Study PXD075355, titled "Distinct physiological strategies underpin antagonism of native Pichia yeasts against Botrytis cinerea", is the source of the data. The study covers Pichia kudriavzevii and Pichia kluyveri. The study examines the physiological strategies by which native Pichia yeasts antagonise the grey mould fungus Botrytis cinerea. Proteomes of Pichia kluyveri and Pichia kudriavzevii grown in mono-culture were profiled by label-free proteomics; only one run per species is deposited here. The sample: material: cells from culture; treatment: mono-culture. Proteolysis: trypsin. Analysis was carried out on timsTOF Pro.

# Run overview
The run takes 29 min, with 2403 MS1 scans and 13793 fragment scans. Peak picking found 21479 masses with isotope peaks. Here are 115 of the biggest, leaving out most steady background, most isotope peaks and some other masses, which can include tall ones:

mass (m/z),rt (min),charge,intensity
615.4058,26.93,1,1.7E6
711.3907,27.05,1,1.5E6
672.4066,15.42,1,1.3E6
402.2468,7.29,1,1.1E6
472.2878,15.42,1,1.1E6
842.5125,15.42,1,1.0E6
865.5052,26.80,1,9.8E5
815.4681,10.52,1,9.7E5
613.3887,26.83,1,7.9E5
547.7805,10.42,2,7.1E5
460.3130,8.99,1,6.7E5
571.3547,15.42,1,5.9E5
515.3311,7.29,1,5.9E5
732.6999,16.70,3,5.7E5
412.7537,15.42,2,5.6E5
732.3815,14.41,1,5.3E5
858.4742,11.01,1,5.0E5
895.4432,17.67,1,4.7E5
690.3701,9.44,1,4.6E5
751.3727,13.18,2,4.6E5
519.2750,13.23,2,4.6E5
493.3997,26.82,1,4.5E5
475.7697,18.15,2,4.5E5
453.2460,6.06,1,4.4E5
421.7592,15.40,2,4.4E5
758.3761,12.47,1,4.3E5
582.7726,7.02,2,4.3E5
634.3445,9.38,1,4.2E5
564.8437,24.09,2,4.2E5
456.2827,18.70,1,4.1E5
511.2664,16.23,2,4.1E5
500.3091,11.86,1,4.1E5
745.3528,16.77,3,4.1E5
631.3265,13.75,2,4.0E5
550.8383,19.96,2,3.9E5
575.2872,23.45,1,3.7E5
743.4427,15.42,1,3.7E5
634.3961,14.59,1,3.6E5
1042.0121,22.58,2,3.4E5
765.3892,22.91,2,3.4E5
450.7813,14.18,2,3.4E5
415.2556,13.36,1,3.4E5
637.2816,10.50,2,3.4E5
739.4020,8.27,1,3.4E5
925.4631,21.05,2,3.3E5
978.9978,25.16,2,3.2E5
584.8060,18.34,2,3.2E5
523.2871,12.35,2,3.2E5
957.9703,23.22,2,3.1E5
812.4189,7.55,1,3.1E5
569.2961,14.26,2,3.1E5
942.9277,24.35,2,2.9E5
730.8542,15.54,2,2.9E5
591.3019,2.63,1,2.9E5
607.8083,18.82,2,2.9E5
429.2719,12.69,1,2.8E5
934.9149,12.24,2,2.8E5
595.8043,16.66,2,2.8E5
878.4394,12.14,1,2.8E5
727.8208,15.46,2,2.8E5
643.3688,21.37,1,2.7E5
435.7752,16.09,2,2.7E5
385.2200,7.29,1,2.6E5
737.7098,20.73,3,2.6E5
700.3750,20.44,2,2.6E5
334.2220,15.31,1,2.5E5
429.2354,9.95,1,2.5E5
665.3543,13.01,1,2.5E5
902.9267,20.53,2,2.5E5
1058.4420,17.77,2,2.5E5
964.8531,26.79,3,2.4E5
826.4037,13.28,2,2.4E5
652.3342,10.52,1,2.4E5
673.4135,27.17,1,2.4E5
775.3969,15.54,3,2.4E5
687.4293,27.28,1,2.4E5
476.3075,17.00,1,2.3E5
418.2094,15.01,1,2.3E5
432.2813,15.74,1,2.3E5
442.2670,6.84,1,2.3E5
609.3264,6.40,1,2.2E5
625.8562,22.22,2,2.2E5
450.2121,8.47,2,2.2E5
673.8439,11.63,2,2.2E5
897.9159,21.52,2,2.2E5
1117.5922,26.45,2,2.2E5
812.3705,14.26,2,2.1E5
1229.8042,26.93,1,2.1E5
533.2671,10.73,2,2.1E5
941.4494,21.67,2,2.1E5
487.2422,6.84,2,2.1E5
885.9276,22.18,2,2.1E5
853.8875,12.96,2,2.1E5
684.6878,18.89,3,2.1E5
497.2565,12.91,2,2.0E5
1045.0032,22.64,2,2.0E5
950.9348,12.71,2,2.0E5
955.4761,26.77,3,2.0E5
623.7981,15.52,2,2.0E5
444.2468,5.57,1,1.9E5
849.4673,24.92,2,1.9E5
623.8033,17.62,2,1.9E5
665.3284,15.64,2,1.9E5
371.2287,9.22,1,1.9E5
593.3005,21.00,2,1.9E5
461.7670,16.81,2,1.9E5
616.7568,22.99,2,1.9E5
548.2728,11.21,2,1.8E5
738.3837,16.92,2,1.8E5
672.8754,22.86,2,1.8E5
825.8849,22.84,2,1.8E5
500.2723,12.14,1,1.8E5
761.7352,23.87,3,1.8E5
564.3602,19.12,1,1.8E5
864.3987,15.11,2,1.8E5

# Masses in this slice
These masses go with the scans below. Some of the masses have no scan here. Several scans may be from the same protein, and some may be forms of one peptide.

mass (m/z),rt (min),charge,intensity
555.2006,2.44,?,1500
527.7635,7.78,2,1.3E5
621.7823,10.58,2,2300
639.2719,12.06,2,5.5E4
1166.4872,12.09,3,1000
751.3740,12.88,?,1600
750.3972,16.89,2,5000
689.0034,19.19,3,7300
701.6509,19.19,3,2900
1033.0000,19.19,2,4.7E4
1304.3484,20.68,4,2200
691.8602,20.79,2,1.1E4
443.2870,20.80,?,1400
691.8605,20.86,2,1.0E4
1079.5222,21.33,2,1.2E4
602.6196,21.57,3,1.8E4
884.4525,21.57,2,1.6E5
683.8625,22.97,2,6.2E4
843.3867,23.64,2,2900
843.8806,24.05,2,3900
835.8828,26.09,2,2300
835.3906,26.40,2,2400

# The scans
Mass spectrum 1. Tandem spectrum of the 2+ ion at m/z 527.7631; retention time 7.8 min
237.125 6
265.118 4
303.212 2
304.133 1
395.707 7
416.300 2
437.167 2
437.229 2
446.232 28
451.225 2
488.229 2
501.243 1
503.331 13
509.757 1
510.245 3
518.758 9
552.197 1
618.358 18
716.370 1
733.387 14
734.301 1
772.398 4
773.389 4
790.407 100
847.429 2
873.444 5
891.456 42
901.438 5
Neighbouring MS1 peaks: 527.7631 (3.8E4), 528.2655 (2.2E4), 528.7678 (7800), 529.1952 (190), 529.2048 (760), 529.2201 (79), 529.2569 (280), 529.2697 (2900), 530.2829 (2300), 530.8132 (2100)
Plausible peptides:
* YTGDDSLKR, very strong
Protein: mannan endo-1,6-alpha-mannosidase (C5L36_0B08180, A0A2U9R2M8)
Explained peaks:
  303.212 y(2)
  416.300 y(3)
  503.331 y(4)
  618.358 y(5)
  733.387 y(6)
  790.407 y(7)
  395.707 y(7) 2+
  891.456 y(8)
  446.232 y(8) 2+
  265.118 b(2)
  437.167 b(4)
  552.197 b(5)
  772.398 y(7)-H2O
  773.389 y(7)-NH3
  873.444 y(8)-H2O
  437.229 y(8)-H2O 2+
  304.133 b(3)-H2O
  734.301 b(7)-H2O
  237.125 a(2)
  518.758 parent-H2O 2+

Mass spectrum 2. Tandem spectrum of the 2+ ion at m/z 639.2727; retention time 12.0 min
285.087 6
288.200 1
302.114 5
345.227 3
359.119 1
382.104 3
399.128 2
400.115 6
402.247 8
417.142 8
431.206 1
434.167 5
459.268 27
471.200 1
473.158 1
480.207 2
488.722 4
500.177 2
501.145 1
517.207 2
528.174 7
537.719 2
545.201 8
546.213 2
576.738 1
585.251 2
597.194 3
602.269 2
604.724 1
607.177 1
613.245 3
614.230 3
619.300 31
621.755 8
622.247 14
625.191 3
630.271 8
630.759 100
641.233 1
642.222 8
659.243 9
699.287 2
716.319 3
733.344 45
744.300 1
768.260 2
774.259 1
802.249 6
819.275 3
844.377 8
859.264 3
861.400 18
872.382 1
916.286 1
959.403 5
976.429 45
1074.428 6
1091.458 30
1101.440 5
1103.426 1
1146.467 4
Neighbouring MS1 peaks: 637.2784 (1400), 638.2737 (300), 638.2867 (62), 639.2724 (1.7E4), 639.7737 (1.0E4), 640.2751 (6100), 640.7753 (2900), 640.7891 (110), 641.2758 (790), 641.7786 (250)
Plausible peptides:
* WDDQNC(cam)GGGLR, very strong
Protein: mannan endo-1,6-alpha-mannosidase (C5L36_0B08180, A0A2U9R2M8)
Explained peaks:
  288.200 y(2)
  345.227 y(3)
  402.247 y(4)
  459.268 y(5)
  619.300 y(6)
  733.344 y(7)
  861.400 y(8)
  431.206 y(8) 2+
  976.429 y(9)
  488.722 y(9) 2+
  1091.458 y(10)
  302.114 b(2)
  417.142 b(3)
  545.201 b(4)
  659.243 b(5)
  819.275 b(6)
  1103.426 b(10)
  602.269 y(6)-NH3
  716.319 y(7)-NH3
  844.377 y(8)-NH3
  959.403 y(9)-NH3
  480.207 y(9)-NH3 2+
  1074.428 y(10)-NH3
  537.719 y(10)-NH3 2+
  399.128 b(3)-H2O
  528.174 b(4)-NH3
  641.233 b(5)-H2O
  642.222 b(5)-NH3
  802.249 b(6)-NH3
  859.264 b(7)-NH3
  916.286 b(8)-NH3
  517.207 a(4)
  630.271 parent-H2O 2+
  630.759 parent-NH3 2+
  359.119 internal DDQ

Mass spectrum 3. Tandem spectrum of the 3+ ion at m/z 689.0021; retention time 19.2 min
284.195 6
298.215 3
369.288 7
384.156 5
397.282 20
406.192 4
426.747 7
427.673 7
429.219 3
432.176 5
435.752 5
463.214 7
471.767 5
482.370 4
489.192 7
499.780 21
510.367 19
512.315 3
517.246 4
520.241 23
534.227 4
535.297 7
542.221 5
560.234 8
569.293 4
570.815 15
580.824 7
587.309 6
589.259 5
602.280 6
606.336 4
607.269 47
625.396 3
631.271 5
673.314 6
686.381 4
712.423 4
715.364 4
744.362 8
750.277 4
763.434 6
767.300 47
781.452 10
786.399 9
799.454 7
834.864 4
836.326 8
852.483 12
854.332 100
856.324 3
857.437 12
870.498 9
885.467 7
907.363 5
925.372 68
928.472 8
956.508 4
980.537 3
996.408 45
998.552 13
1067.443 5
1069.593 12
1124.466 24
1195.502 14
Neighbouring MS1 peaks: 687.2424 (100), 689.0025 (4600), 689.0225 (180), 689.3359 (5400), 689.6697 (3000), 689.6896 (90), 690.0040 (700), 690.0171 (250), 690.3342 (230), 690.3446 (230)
Plausible peptides:
* VLALIDSSAAGAAASC(cam)SGGSDGK, very strong
Protein: mannan endo-1,6-alpha-mannosidase (C5L36_0B08180, A0A2U9R2M8)
Explained peaks:
  406.192 y(4)
  463.214 y(5)
  520.241 y(6)
  607.269 y(7)
  767.300 y(8)
  384.156 y(8) 2+
  854.332 y(9)
  427.673 y(9) 2+
  925.372 y(10)
  996.408 y(11)
  1067.443 y(12)
  534.227 y(12) 2+
  1124.466 y(13)
  1195.502 y(14)
  834.864 y(19) 2+
  284.195 b(3)
  397.282 b(4)
  510.367 b(5)
  625.396 b(6)
  712.423 b(7)
  799.454 b(8)
  870.498 b(9)
  998.552 b(11)
  1069.593 b(12)
  589.259 y(7)-H2O
  750.277 y(8)-NH3
  836.326 y(9)-H2O
  907.363 y(10)-H2O
  781.452 b(8)-H2O
  852.483 b(9)-H2O
  980.537 b(11)-H2O
  369.288 a(4)
  482.370 a(5)
  298.215 internal LAL

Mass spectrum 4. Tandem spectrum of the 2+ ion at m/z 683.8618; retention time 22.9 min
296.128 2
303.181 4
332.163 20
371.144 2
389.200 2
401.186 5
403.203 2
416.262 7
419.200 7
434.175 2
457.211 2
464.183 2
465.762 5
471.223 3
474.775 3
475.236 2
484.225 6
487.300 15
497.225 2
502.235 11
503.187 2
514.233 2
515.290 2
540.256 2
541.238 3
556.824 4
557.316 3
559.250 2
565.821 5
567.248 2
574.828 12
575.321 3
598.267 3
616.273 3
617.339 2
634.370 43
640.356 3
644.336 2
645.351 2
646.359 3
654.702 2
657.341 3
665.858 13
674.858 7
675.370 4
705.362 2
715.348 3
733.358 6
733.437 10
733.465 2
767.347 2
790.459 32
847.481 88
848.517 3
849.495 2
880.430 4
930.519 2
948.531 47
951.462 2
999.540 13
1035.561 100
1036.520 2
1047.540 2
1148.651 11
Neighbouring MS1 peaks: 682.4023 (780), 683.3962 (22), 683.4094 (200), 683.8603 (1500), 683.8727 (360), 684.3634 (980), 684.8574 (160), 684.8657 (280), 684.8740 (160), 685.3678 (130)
Plausible peptides:
* SMISTGGVFALGAR, very strong
Protein: mannan endo-1,6-alpha-mannosidase (C5L36_0B08180, A0A2U9R2M8)
Explained peaks:
  303.181 y(3)
  416.262 y(4)
  487.300 y(5)
  634.370 y(6)
  733.437 y(7)
  790.459 y(8)
  847.481 y(9)
  948.531 y(10)
  474.775 y(10) 2+
  1035.561 y(11)
  1148.651 y(12)
  574.828 y(12) 2+
  640.356 y(13) 2+
  332.163 b(3)
  419.200 b(4)
  733.358 b(8)
  880.430 b(9)
  951.462 b(10)
  617.339 y(6)-NH3
  930.519 y(10)-H2O
  465.762 y(10)-H2O 2+
  565.821 y(12)-H2O 2+
  401.186 b(4)-H2O
  502.235 b(5)-H2O
  559.250 b(6)-H2O
  616.273 b(7)-H2O
  715.348 b(8)-H2O
  705.362 a(8)
  674.858 parent-H2O 2+

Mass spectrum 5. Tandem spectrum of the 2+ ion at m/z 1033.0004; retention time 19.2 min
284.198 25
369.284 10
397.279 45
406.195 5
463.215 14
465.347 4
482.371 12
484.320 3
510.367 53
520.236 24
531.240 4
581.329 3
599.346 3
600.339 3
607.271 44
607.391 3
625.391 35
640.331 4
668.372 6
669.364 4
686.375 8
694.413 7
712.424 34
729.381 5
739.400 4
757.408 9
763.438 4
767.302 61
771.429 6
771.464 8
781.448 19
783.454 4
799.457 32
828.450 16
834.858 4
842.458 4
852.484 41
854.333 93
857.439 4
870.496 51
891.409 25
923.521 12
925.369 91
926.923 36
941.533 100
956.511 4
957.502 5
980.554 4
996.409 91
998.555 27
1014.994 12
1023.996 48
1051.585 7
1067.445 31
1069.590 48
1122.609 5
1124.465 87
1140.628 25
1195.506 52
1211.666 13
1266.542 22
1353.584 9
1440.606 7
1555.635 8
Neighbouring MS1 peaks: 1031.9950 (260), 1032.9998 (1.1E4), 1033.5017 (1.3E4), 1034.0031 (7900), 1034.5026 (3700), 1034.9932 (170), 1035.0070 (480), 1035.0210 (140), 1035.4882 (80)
The same neutral mass as scan 3, at another charge and at about the same time. The peaks in common include that scan's y(8), y(9), y(10), y(11), y(12), y(13), y(14) and y(19) 2+.
Plausible peptides:
* VLALIDSSAAGAAASC(cam)SGGSDGK, very strong
Protein: mannan endo-1,6-alpha-mannosidase (C5L36_0B08180, A0A2U9R2M8)
Explained peaks:
  406.195 y(4)
  463.215 y(5)
  520.236 y(6)
  607.271 y(7)
  767.302 y(8)
  854.333 y(9)
  925.369 y(10)
  996.409 y(11)
  1067.445 y(12)
  1124.465 y(13)
  1195.506 y(14)
  1266.542 y(15)
  1353.584 y(16)
  1440.606 y(17)
  1555.635 y(18)
  834.858 y(19) 2+
  891.409 y(20) 2+
  926.923 y(21) 2+
  284.198 b(3)
  397.279 b(4)
  510.367 b(5)
  625.391 b(6)
  712.424 b(7)
  799.457 b(8)
  870.496 b(9)
  941.533 b(10)
  998.555 b(11)
  1069.590 b(12)
  1140.628 b(13)
  1211.666 b(14)
  694.413 b(7)-H2O
  781.448 b(8)-H2O
  852.484 b(9)-H2O
  923.521 b(10)-H2O
  1051.585 b(12)-H2O
  1122.609 b(13)-H2O
  482.371 a(5)
  771.464 a(8)
  1023.996 parent-H2O 2+

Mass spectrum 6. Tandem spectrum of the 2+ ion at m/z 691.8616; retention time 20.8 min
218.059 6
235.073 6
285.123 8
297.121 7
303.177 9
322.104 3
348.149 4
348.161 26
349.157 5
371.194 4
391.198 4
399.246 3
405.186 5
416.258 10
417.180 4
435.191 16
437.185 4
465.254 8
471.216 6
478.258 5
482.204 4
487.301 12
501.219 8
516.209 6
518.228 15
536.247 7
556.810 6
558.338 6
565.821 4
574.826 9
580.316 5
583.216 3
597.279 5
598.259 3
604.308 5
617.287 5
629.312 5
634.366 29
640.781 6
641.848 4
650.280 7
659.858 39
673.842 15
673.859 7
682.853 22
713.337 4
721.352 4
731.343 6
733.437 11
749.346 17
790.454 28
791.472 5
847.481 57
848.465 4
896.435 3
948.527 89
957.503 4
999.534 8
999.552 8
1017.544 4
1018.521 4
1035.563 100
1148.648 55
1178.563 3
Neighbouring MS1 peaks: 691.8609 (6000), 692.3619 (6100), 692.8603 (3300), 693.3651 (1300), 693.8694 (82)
Relative to scan 4, the neutral mass is about 16.00 Da heavier. Recurring here: scan 4's y(6), y(7), y(8), y(9), y(10), y(11), y(12) and y(12) 2+. Moved by the same mass: that scan's b(3) to 348.161, b(4) to 435.191, b(8) to 749.346, b(9) to 896.435.
Plausible peptides:
* SM(ox)ISTGGVFALGAR, very strong
Protein: mannan endo-1,6-alpha-mannosidase (C5L36_0B08180, A0A2U9R2M8)
Explained peaks:
  303.177 y(3)
  416.258 y(4)
  487.301 y(5)
  634.366 y(6)
  733.437 y(7)
  790.454 y(8)
  847.481 y(9)
  948.527 y(10)
  1035.563 y(11)
  1148.648 y(12)
  574.826 y(12) 2+
  235.073 b(2)
  348.161 b(3)
  435.191 b(4)
  536.247 b(5)
  650.280 b(7)
  749.346 b(8)
  896.435 b(9)
  1017.544 y(11)-H2O
  1018.521 y(11)-NH3
  565.821 y(12)-H2O 2+
  371.194 b(4)-CH4SO
  417.180 b(4)-H2O
  518.228 b(5)-H2O
  731.343 b(8)-H2O
  721.352 a(8)
  659.858 parent-CH4SO 2+
  682.853 parent-H2O 2+

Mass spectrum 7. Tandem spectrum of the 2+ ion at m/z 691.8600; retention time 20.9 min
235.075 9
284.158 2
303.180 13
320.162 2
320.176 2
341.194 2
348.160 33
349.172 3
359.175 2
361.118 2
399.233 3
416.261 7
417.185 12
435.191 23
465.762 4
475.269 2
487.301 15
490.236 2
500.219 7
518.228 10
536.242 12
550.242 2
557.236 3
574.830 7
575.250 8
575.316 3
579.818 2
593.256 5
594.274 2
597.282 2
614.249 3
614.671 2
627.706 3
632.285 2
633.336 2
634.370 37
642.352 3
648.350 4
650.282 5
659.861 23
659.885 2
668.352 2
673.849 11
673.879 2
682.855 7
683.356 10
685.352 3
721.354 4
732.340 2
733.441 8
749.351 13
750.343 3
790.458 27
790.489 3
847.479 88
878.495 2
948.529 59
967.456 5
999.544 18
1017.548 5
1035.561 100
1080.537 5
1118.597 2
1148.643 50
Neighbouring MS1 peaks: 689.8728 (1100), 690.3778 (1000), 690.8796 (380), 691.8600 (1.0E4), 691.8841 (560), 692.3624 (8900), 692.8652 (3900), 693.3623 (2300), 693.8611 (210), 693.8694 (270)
Same precursor as scan 6 and at about the same time. The peaks in common include scan 6's y(6), y(7), y(8), y(9), y(10), y(11), y(12) and y(12) 2+.
Plausible peptides:
* SM(ox)ISTGGVFALGAR, very strong
Protein: mannan endo-1,6-alpha-mannosidase (C5L36_0B08180, A0A2U9R2M8)
Explained peaks:
  303.180 y(3)
  416.261 y(4)
  487.301 y(5)
  634.370 y(6)
  733.441 y(7)
  790.458 y(8)
  847.479 y(9)
  948.529 y(10)
  1035.561 y(11)
  1148.643 y(12)
  574.830 y(12) 2+
  648.350 y(13) 2+
  235.075 b(2)
  348.160 b(3)
  435.191 b(4)
  536.242 b(5)
  593.256 b(6)
  650.282 b(7)
  749.351 b(8)
  967.456 b(10)
  1080.537 b(11)
  399.233 y(4)-NH3
  465.762 y(10)-H2O 2+
  1017.548 y(11)-H2O
  417.185 b(4)-H2O
  518.228 b(5)-H2O
  575.250 b(6)-H2O
  685.352 b(8)-CH4SO
  320.162 a(3)
  721.354 a(8)
  659.861 parent-CH4SO 2+
  682.855 parent-H2O 2+
  683.356 parent-NH3 2+

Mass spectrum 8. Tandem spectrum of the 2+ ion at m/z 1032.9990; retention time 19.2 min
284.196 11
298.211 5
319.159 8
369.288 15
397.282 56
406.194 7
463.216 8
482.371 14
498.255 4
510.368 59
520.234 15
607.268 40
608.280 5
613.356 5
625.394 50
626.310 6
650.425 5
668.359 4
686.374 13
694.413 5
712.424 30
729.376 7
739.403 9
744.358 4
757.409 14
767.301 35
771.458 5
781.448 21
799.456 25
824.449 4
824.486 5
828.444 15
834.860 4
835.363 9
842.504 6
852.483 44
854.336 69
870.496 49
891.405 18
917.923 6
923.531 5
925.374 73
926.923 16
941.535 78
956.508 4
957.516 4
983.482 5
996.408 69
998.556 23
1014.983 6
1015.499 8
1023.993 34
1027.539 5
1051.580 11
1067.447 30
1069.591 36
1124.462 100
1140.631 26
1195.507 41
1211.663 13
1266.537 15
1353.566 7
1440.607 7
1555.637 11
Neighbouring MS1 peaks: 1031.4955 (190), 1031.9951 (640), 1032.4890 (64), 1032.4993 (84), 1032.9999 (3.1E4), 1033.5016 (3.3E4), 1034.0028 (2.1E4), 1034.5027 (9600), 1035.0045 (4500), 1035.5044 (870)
The same neutral mass as scan 3, in a different charge state and at about the same time. Shared peaks include that scan's y(8), y(9), y(10), y(11), y(12), y(13), y(14) and y(19) 2+.
Plausible peptides:
* VLALIDSSAAGAAASC(cam)SGGSDGK, very strong
Protein: mannan endo-1,6-alpha-mannosidase (C5L36_0B08180, A0A2U9R2M8)
Explained peaks:
  319.159 y(3)
  406.194 y(4)
  463.216 y(5)
  520.234 y(6)
  607.268 y(7)
  767.301 y(8)
  854.336 y(9)
  925.374 y(10)
  996.408 y(11)
  1067.447 y(12)
  1124.462 y(13)
  1195.507 y(14)
  1266.537 y(15)
  1353.566 y(16)
  1440.607 y(17)
  1555.637 y(18)
  834.860 y(19) 2+
  891.405 y(20) 2+
  926.923 y(21) 2+
  284.196 b(3)
  397.282 b(4)
  510.368 b(5)
  625.394 b(6)
  712.424 b(7)
  799.456 b(8)
  870.496 b(9)
  941.535 b(10)
  998.556 b(11)
  1069.591 b(12)
  1140.631 b(13)
  1211.663 b(14)
  917.923 y(21)-H2O 2+
  694.413 b(7)-H2O
  781.448 b(8)-H2O
  852.483 b(9)-H2O
  923.531 b(10)-H2O
  1051.580 b(12)-H2O
  369.288 a(4)
  482.371 a(5)
  771.458 a(8)
  842.504 a(9)
  1023.993 parent-H2O 2+
  298.211 internal LAL

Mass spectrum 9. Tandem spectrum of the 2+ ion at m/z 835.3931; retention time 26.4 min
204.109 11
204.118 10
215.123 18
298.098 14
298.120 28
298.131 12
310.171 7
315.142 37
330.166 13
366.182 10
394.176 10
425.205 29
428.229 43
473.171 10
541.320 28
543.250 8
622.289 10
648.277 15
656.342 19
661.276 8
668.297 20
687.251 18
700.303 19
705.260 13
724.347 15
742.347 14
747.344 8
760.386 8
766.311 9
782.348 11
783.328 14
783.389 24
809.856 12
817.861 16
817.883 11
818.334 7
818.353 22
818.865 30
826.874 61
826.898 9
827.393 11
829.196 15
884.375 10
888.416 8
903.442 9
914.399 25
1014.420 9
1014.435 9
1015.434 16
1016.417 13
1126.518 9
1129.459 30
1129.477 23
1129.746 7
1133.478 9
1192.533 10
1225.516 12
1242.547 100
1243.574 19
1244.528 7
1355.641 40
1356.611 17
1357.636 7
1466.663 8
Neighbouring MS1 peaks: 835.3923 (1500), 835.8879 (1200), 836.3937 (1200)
Plausible peptides:
* WQILDTMNGWDYK, very strong
Protein: mannan endo-1,6-alpha-mannosidase (C5L36_0B08180, A0A2U9R2M8)
Explained peaks:
  310.171 y(2)
  425.205 y(3)
  668.297 y(5)
  782.348 y(6)
  1014.435 y(8)
  1129.459 y(9)
  1242.547 y(10)
  1355.641 y(11)
  742.347 y(12) 2+
  315.142 b(2)
  428.229 b(3)
  541.320 b(4)
  656.342 b(5)
  888.416 b(7)
  1225.516 y(10)-NH3
  1466.663 y(12)-NH3
  298.120 b(2)-NH3
  826.874 parent-NH3 2+
  330.166 internal LDT

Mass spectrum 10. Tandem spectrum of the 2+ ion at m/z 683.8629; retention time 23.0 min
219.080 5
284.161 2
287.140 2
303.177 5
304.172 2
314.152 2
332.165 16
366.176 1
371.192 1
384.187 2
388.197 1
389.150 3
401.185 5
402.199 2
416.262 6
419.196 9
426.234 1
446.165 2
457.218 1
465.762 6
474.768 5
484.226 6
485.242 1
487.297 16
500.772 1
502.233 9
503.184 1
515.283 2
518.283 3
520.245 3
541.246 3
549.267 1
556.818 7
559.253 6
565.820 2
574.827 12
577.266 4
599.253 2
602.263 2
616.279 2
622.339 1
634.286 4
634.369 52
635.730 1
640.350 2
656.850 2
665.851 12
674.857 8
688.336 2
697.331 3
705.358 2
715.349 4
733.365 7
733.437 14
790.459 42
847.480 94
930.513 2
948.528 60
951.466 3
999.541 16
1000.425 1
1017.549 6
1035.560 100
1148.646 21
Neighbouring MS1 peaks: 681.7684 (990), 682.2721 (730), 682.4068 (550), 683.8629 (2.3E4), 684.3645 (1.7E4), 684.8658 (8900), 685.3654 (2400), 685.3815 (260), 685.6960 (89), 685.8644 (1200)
The same precursor as scan 4 and at about the same time. The peaks in common include that scan's y(8), y(9), y(10), y(10) 2+, y(11), y(12), y(12) 2+ and y(13) 2+.
Plausible peptides:
* SMISTGGVFALGAR, very strong
Protein: mannan endo-1,6-alpha-mannosidase (C5L36_0B08180, A0A2U9R2M8)
Explained peaks:
  303.177 y(3)
  416.262 y(4)
  487.297 y(5)
  634.369 y(6)
  733.437 y(7)
  790.459 y(8)
  847.480 y(9)
  948.528 y(10)
  474.768 y(10) 2+
  1035.560 y(11)
  518.283 y(11) 2+
  1148.646 y(12)
  574.827 y(12) 2+
  640.350 y(13) 2+
  219.080 b(2)
  332.165 b(3)
  419.196 b(4)
  520.245 b(5)
  577.266 b(6)
  634.286 b(7)
  951.466 b(10)
  930.513 y(10)-H2O
  465.762 y(10)-H2O 2+
  1017.549 y(11)-H2O
  565.820 y(12)-H2O 2+
  314.152 b(3)-H2O
  401.185 b(4)-H2O
  502.233 b(5)-H2O
  559.253 b(6)-H2O
  616.279 b(7)-H2O
  715.349 b(8)-H2O
  304.172 a(3)
  674.857 parent-H2O 2+

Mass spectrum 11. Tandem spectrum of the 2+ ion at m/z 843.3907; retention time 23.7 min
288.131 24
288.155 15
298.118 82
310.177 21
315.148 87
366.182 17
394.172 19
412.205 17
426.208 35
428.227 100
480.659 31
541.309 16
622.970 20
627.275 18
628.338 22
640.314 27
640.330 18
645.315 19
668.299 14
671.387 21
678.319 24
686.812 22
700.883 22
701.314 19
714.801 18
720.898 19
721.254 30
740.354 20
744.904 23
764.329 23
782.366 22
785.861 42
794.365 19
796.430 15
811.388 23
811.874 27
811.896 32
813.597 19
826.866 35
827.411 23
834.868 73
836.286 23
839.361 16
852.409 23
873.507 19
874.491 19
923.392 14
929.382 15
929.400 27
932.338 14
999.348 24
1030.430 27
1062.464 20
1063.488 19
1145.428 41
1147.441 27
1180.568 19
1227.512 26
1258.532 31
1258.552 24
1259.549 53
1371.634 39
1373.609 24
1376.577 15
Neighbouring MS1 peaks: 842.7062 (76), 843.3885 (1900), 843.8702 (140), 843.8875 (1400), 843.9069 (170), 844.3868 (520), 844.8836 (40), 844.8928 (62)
Compared with scan 9, the neutral mass is about 16.00 Da heavier. Shared peaks include that scan's b(2), b(3), b(4), y(2) and y(5). Moved by the same mass: scan 9's y(8) to 1030.430, y(10) to 1258.532, y(11) to 1371.634.
Plausible peptides:
* WQILDTM(ox)NGWDYK, very strong
Protein: mannan endo-1,6-alpha-mannosidase (C5L36_0B08180, A0A2U9R2M8)
Explained peaks:
  310.177 y(2)
  668.299 y(5)
  929.382 y(7)
  1030.430 y(8)
  1258.532 y(10)
  1371.634 y(11)
  315.148 b(2)
  428.227 b(3)
  541.309 b(4)
  1376.577 b(11)
  764.329 y(6)-H2O
  298.118 b(2)-NH3
  740.354 b(6)-NH3
  811.388 parent-CH4SO 2+
  834.868 parent-NH3 2+
  811.896 parent-CH4SO 2+ 13C

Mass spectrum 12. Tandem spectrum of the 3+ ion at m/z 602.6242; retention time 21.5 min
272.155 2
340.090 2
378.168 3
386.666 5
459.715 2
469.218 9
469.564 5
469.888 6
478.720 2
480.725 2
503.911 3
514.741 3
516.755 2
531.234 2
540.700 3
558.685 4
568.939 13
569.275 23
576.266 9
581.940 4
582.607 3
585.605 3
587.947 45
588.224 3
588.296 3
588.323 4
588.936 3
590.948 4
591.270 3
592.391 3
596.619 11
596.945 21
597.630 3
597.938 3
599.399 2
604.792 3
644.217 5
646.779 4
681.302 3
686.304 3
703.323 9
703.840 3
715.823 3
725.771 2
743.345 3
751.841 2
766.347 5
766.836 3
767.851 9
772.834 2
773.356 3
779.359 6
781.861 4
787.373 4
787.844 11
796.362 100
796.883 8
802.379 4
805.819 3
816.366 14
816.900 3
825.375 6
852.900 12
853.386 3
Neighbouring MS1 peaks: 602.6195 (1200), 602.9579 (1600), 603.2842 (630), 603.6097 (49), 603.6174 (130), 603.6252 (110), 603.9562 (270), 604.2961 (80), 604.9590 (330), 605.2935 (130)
Plausible peptides: no reliable match

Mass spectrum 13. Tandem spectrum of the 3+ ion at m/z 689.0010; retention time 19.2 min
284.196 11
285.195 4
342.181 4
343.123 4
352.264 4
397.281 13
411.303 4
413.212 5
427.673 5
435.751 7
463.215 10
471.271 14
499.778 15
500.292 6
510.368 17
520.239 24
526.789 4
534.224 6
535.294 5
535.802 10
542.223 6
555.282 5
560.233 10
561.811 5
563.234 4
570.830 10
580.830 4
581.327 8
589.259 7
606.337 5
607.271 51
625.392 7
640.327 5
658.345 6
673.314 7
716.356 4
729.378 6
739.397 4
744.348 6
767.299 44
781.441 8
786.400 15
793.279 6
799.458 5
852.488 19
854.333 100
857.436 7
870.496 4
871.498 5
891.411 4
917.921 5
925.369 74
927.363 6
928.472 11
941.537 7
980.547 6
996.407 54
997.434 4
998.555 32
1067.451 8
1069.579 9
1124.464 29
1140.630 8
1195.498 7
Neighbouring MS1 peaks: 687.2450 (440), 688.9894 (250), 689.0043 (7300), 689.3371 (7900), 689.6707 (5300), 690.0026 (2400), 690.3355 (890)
The same neutral mass as scan 8, in a different charge state and at about the same time. Recurring here: that scan's y(8), y(9), y(10), y(11), y(12), y(13), y(14) and y(20) 2+.
Plausible peptides:
* VLALIDSSAAGAAASC(cam)SGGSDGK, very strong
Protein: mannan endo-1,6-alpha-mannosidase (C5L36_0B08180, A0A2U9R2M8)
Explained peaks:
  463.215 y(5)
  520.239 y(6)
  607.271 y(7)
  767.299 y(8)
  854.333 y(9)
  427.673 y(9) 2+
  925.369 y(10)
  996.407 y(11)
  1067.451 y(12)
  534.224 y(12) 2+
  1124.464 y(13)
  1195.498 y(14)
  891.411 y(20) 2+
  284.196 b(3)
  397.281 b(4)
  510.368 b(5)
  625.392 b(6)
  799.458 b(8)
  870.496 b(9)
  941.537 b(10)
  998.555 b(11)
  1069.579 b(12)
  1140.630 b(13)
  589.259 y(7)-H2O
  917.921 y(21)-H2O 2+
  781.441 b(8)-H2O
  852.488 b(9)-H2O
  980.547 b(11)-H2O

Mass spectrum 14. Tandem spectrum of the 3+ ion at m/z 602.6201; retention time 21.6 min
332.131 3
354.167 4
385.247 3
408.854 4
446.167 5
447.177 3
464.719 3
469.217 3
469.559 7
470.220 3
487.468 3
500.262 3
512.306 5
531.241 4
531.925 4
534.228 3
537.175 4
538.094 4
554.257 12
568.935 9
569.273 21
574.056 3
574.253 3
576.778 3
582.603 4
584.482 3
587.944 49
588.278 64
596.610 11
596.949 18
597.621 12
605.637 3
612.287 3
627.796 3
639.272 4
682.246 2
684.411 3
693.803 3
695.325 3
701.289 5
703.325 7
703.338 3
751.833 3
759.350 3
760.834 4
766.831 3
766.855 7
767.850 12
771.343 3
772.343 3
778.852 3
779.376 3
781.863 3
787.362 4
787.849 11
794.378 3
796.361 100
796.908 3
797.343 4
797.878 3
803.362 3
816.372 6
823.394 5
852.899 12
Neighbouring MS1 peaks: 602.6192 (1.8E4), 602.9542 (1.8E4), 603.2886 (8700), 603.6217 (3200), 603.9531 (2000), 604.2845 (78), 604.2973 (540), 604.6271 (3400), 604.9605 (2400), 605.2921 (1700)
Plausible peptides: none found

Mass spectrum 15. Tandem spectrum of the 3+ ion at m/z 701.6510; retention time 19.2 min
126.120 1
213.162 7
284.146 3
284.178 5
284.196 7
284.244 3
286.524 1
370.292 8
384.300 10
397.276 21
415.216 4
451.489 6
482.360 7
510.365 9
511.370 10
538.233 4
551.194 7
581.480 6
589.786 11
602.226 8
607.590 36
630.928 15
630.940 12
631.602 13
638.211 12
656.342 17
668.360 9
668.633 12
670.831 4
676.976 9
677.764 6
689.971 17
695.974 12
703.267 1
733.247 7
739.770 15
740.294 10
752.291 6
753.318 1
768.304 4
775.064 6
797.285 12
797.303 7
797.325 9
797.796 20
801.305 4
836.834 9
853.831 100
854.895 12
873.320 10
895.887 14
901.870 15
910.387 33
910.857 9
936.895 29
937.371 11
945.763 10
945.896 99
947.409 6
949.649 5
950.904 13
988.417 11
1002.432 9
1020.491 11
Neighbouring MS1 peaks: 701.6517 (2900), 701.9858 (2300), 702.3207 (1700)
Plausible peptides: no confident match

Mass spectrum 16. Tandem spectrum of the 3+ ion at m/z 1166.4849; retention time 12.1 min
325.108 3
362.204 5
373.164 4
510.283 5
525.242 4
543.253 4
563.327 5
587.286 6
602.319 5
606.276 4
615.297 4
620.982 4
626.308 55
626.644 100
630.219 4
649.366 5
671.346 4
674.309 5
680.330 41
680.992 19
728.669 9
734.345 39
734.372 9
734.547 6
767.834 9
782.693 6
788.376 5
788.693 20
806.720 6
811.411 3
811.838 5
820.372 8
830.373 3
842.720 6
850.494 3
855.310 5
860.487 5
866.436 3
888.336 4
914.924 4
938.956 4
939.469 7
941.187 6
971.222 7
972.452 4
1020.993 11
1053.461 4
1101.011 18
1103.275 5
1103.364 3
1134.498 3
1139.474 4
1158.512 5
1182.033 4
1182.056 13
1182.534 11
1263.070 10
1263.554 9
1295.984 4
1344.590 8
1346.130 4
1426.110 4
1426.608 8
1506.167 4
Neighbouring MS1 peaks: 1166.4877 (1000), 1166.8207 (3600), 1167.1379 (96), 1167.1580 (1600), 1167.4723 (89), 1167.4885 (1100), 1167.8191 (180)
Plausible peptides: no peptide assigned

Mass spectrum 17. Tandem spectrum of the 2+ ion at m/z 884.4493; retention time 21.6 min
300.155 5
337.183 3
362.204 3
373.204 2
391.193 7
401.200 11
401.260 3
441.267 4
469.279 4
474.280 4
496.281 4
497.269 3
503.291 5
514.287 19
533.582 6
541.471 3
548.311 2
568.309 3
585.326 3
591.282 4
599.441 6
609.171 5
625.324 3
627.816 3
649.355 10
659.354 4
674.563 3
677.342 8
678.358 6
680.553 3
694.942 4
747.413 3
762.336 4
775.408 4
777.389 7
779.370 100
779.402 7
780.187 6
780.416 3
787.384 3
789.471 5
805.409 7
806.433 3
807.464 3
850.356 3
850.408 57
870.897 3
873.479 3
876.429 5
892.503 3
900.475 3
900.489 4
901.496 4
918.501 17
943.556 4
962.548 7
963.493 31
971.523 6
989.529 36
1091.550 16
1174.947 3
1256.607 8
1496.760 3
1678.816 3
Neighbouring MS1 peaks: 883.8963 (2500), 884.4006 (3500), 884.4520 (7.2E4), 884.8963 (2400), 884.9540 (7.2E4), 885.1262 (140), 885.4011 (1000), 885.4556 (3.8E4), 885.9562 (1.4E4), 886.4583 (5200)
Plausible peptides:
* TLGEIYQLAPQYSER, very strong
Protein: mannan endo-1,6-alpha-mannosidase (C5L36_0B08180, A0A2U9R2M8)
Explained peaks:
  391.193 y(3)
  779.370 y(6)
  850.408 y(7)
  963.493 y(8)
  1091.550 y(9)
  627.816 y(10) 2+
  1496.760 y(12)
  777.389 y(13) 2+
  401.200 b(4)
  514.287 b(5)
  677.342 b(6)
  805.409 b(7)
  918.501 b(8)
  989.529 b(9)
  762.336 y(6)-NH3
  496.281 b(5)-H2O
  900.489 b(8)-H2O
  971.523 b(9)-H2O
  649.355 a(6)
  300.155 internal LGE
  901.496 b(8)-H2O 13C

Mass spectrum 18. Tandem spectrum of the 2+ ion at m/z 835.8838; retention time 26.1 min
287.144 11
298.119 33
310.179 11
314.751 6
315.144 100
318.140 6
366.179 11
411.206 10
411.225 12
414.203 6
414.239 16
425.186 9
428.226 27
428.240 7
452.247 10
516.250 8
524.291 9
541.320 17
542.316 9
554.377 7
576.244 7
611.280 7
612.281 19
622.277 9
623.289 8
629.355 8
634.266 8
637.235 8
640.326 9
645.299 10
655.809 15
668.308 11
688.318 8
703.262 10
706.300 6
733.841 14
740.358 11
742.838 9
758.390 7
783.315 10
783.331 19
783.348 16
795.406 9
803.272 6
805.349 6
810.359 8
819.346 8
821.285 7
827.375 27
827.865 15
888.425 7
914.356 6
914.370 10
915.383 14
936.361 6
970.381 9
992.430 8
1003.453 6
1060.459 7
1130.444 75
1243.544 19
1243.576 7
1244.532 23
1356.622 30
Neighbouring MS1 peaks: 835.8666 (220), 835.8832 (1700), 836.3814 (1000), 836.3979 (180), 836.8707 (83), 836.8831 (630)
Relative to scan 9, the neutral mass is about 0.98 Da heavier. The peaks in common include that scan's b(2), b(3), b(4), b(7), y(2) and y(5). Shifted by that mass, divided by the ion's charge: that scan's y(6) to 783.331, y(9) to 1130.444, y(10) to 1243.544, y(11) to 1356.622, y(12) 2+ to 742.838.
Plausible peptides:
* WQILDTMN(deam)GWDYK, very strong
Protein: mannan endo-1,6-alpha-mannosidase (C5L36_0B08180, A0A2U9R2M8)
Explained peaks:
  310.179 y(2)
  611.280 y(4)
  668.308 y(5)
  783.331 y(6)
  914.370 y(7)
  1130.444 y(9)
  1243.544 y(10)
  622.277 y(10) 2+
  1356.622 y(11)
  742.838 y(12) 2+
  315.144 b(2)
  428.226 b(3)
  541.320 b(4)
  888.425 b(7)
  1003.453 b(8)
  1060.459 b(9)
  733.841 y(12)-H2O 2+
  298.119 b(2)-NH3
  411.206 b(3)-NH3
  524.291 b(4)-NH3
  740.358 b(6)-NH3
  827.375 parent-NH3 2+

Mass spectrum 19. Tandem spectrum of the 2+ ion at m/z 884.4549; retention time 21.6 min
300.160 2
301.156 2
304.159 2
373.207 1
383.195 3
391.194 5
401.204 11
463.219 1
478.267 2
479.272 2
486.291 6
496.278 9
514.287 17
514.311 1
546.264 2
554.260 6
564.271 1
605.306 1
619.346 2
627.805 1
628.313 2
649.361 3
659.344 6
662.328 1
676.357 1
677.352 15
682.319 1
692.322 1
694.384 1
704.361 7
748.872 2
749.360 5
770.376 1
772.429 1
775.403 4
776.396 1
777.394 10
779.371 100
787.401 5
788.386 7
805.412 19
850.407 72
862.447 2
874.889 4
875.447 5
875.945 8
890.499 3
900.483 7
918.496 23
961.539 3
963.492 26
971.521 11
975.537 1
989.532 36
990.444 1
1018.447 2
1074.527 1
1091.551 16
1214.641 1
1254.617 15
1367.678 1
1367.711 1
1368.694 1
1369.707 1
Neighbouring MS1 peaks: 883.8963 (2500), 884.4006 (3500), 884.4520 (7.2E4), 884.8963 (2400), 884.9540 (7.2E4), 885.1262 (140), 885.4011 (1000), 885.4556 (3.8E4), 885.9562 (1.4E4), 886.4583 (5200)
Same precursor as scan 17 and at about the same time. Shared peaks include scan 17's b(8), b(9), y(3), y(6), y(7), y(8), y(9) and y(10) 2+.
Plausible peptides:
* TLGEIYQLAPQYSER, very strong
Protein: mannan endo-1,6-alpha-mannosidase (C5L36_0B08180, A0A2U9R2M8)
Explained peaks:
  304.159 y(2)
  391.194 y(3)
  554.260 y(4)
  682.319 y(5)
  779.371 y(6)
  850.407 y(7)
  963.492 y(8)
  1091.551 y(9)
  1254.617 y(10)
  627.805 y(10) 2+
  1367.711 y(11)
  748.872 y(12) 2+
  401.204 b(4)
  514.287 b(5)
  677.352 b(6)
  805.412 b(7)
  918.496 b(8)
  989.532 b(9)
  1214.641 b(11)
  1074.527 y(9)-NH3
  383.195 b(4)-H2O
  496.278 b(5)-H2O
  659.344 b(6)-H2O
  787.401 b(7)-H2O
  788.386 b(7)-NH3
  900.483 b(8)-H2O
  971.521 b(9)-H2O
  373.207 a(4)
  486.291 a(5)
  649.361 a(6)
  890.499 a(8)
  961.539 a(9)
  875.447 parent-H2O 2+
  875.945 parent-NH3 2+
  463.219 internal GEIY

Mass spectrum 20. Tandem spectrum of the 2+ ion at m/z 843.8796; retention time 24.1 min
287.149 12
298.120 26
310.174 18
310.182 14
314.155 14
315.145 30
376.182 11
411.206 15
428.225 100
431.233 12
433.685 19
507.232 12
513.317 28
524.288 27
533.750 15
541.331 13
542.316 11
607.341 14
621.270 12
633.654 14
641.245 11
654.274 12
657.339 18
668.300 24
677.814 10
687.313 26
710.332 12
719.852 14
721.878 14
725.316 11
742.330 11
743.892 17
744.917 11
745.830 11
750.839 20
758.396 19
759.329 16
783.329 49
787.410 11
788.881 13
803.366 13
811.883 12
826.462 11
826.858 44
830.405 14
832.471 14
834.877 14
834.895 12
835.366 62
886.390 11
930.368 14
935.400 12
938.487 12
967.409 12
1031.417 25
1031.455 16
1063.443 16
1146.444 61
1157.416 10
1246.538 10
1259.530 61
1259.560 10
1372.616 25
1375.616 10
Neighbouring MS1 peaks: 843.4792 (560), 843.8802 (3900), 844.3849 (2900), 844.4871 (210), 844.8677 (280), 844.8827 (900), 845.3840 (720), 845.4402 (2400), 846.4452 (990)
Compared with scan 11, the neutral mass is about 0.98 Da heavier. Recurring here: scan 11's b(2), b(3), y(2) and y(5). Shifted by that mass: scan 11's y(7) to 930.368, y(8) to 1031.417, y(10) to 1259.530, y(11) to 1372.616.
Plausible peptides:
* WQILDTM(ox)N(deam)GWDYK, very strong
Protein: mannan endo-1,6-alpha-mannosidase (C5L36_0B08180, A0A2U9R2M8)
Explained peaks:
  310.174 y(2)
  668.300 y(5)
  783.329 y(6)
  930.368 y(7)
  1031.417 y(8)
  1146.444 y(9)
  1259.530 y(10)
  1372.616 y(11)
  750.839 y(12) 2+
  315.145 b(2)
  428.225 b(3)
  621.270 y(10)-H2O 2+
  677.814 y(11)-H2O 2+
  742.330 y(12)-NH3 2+
  298.120 b(2)-NH3
  411.206 b(3)-NH3
  524.288 b(4)-NH3
  287.149 a(2)
  811.883 parent-CH4SO 2+
  834.877 parent-H2O 2+
  835.366 parent-NH3 2+

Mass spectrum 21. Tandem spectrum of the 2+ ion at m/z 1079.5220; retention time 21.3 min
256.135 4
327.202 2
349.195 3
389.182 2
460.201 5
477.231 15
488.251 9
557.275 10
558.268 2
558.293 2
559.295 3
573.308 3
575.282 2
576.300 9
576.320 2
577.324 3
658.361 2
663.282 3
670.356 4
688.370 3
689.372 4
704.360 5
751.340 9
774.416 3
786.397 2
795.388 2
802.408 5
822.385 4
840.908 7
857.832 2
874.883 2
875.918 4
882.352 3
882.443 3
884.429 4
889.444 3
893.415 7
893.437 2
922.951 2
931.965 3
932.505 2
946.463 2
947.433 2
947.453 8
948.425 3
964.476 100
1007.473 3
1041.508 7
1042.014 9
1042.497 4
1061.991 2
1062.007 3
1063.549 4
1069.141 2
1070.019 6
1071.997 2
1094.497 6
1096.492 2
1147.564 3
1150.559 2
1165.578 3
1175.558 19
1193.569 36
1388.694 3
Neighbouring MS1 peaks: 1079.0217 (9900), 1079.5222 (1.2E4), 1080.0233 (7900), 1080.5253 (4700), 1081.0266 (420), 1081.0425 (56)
Plausible peptides: no peptide assigned

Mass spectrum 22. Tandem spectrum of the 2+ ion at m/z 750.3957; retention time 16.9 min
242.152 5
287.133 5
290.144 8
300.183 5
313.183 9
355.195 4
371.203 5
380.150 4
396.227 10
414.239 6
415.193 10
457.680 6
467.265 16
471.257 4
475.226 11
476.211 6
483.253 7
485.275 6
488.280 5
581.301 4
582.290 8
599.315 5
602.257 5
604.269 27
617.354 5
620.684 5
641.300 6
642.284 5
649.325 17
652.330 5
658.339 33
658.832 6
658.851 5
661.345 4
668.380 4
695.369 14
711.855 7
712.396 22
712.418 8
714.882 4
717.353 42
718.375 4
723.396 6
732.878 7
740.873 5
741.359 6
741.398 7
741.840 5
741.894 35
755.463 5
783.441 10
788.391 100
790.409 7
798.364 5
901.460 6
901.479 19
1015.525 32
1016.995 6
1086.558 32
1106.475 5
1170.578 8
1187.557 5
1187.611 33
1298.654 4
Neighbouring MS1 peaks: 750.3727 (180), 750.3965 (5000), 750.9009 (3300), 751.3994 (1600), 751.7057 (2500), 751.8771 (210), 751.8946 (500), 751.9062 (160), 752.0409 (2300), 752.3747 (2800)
Plausible peptides:
* AIQTANIALENADR, very strong
Protein: Phosphoglycerate mutase (BOH78_0205, A0A099P7A2)
Explained peaks:
  290.144 y(2)
  475.226 y(4)
  604.269 y(5)
  717.353 y(6)
  788.391 y(7)
  901.479 y(8)
  1015.525 y(9)
  1086.558 y(10)
  1187.611 y(11)
  658.339 y(12) 2+
  714.882 y(13) 2+
  313.183 b(3)
  414.239 b(4)
  485.275 b(5)
  599.315 b(6)
  712.396 b(7)
  783.441 b(8)
  1170.578 y(11)-NH3
  1298.654 y(12)-NH3
  649.325 y(12)-H2O 2+
  396.227 b(4)-H2O
  467.265 b(5)-H2O
  581.301 b(6)-H2O
  582.290 b(6)-NH3
  695.369 b(7)-NH3
  741.398 parent-H2O 2+
  741.894 parent-NH3 2+
  242.152 internal IQ
  415.193 internal QTAN

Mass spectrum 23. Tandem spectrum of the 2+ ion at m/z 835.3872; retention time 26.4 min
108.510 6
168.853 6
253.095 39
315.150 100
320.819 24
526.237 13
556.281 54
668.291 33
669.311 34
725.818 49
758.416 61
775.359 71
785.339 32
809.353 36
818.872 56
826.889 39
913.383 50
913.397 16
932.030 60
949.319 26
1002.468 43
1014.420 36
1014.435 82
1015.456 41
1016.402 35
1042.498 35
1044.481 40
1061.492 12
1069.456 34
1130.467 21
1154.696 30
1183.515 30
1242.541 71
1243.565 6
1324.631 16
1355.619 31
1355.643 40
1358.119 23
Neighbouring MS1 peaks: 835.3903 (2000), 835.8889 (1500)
Same precursor as scan 9 and at about the same time. The peaks in common include that scan's b(2), y(5), y(8), y(10) and y(11).
Plausible peptides:
* WQILDTMNGWDYK, strong
Protein: mannan endo-1,6-alpha-mannosidase (C5L36_0B08180, A0A2U9R2M8)
Explained peaks:
  668.291 y(5)
  913.383 y(7)
  1014.435 y(8)
  1242.541 y(10)
  1355.619 y(11)
  315.150 b(2)
  1002.468 b(8)
  669.311 y(11)-H2O 2+
  826.889 parent-NH3 2+

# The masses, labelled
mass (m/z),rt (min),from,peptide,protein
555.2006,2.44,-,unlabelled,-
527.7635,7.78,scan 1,YTGDDSLKR,"mannan endo-1,6-alpha-mannosidase (A0A2U9R2M8)"
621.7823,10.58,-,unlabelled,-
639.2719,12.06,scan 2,WDDQNC(cam)GGGLR,"mannan endo-1,6-alpha-mannosidase (A0A2U9R2M8)"
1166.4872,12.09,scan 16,unlabelled,-
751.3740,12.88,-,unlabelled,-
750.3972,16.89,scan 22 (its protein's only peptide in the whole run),AIQTANIALENADR,Phosphoglycerate mutase (A0A099P7A2) (rests on one peptide)
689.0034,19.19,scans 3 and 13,VLALIDSSAAGAAASC(cam)SGGSDGK,"mannan endo-1,6-alpha-mannosidase (A0A2U9R2M8)"
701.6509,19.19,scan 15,unlabelled,-
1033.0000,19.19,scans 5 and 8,VLALIDSSAAGAAASC(cam)SGGSDGK,"mannan endo-1,6-alpha-mannosidase (A0A2U9R2M8)"
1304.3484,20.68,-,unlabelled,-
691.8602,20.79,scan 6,SM(ox)ISTGGVFALGAR,"mannan endo-1,6-alpha-mannosidase (A0A2U9R2M8)"
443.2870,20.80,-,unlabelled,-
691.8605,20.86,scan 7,SM(ox)ISTGGVFALGAR,"mannan endo-1,6-alpha-mannosidase (A0A2U9R2M8)"
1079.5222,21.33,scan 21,unlabelled,-
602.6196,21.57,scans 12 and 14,unlabelled,-
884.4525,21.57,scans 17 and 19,TLGEIYQLAPQYSER,"mannan endo-1,6-alpha-mannosidase (A0A2U9R2M8)"
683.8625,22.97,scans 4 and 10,SMISTGGVFALGAR,"mannan endo-1,6-alpha-mannosidase (A0A2U9R2M8)"
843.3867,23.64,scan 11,WQILDTM(ox)NGWDYK,"mannan endo-1,6-alpha-mannosidase (A0A2U9R2M8)"
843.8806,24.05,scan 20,WQILDTM(ox)N(deam)GWDYK,"mannan endo-1,6-alpha-mannosidase (A0A2U9R2M8)"
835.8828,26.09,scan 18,WQILDTMN(deam)GWDYK,"mannan endo-1,6-alpha-mannosidase (A0A2U9R2M8)"
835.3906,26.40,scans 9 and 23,WQILDTMNGWDYK,"mannan endo-1,6-alpha-mannosidase (A0A2U9R2M8)"

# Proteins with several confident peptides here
- Scans 1, 2, 3, 4, 5, 6, 7, 8, 9, 10, 11, 13, 17, 18, 19, 20 and 23: 6 peptides of mannan endo-1,6-alpha-mannosidase (C5L36_0B08180, A0A2U9R2M8). These scans cover residues 227-264, 268-276 and 393-430 of its 525 residues.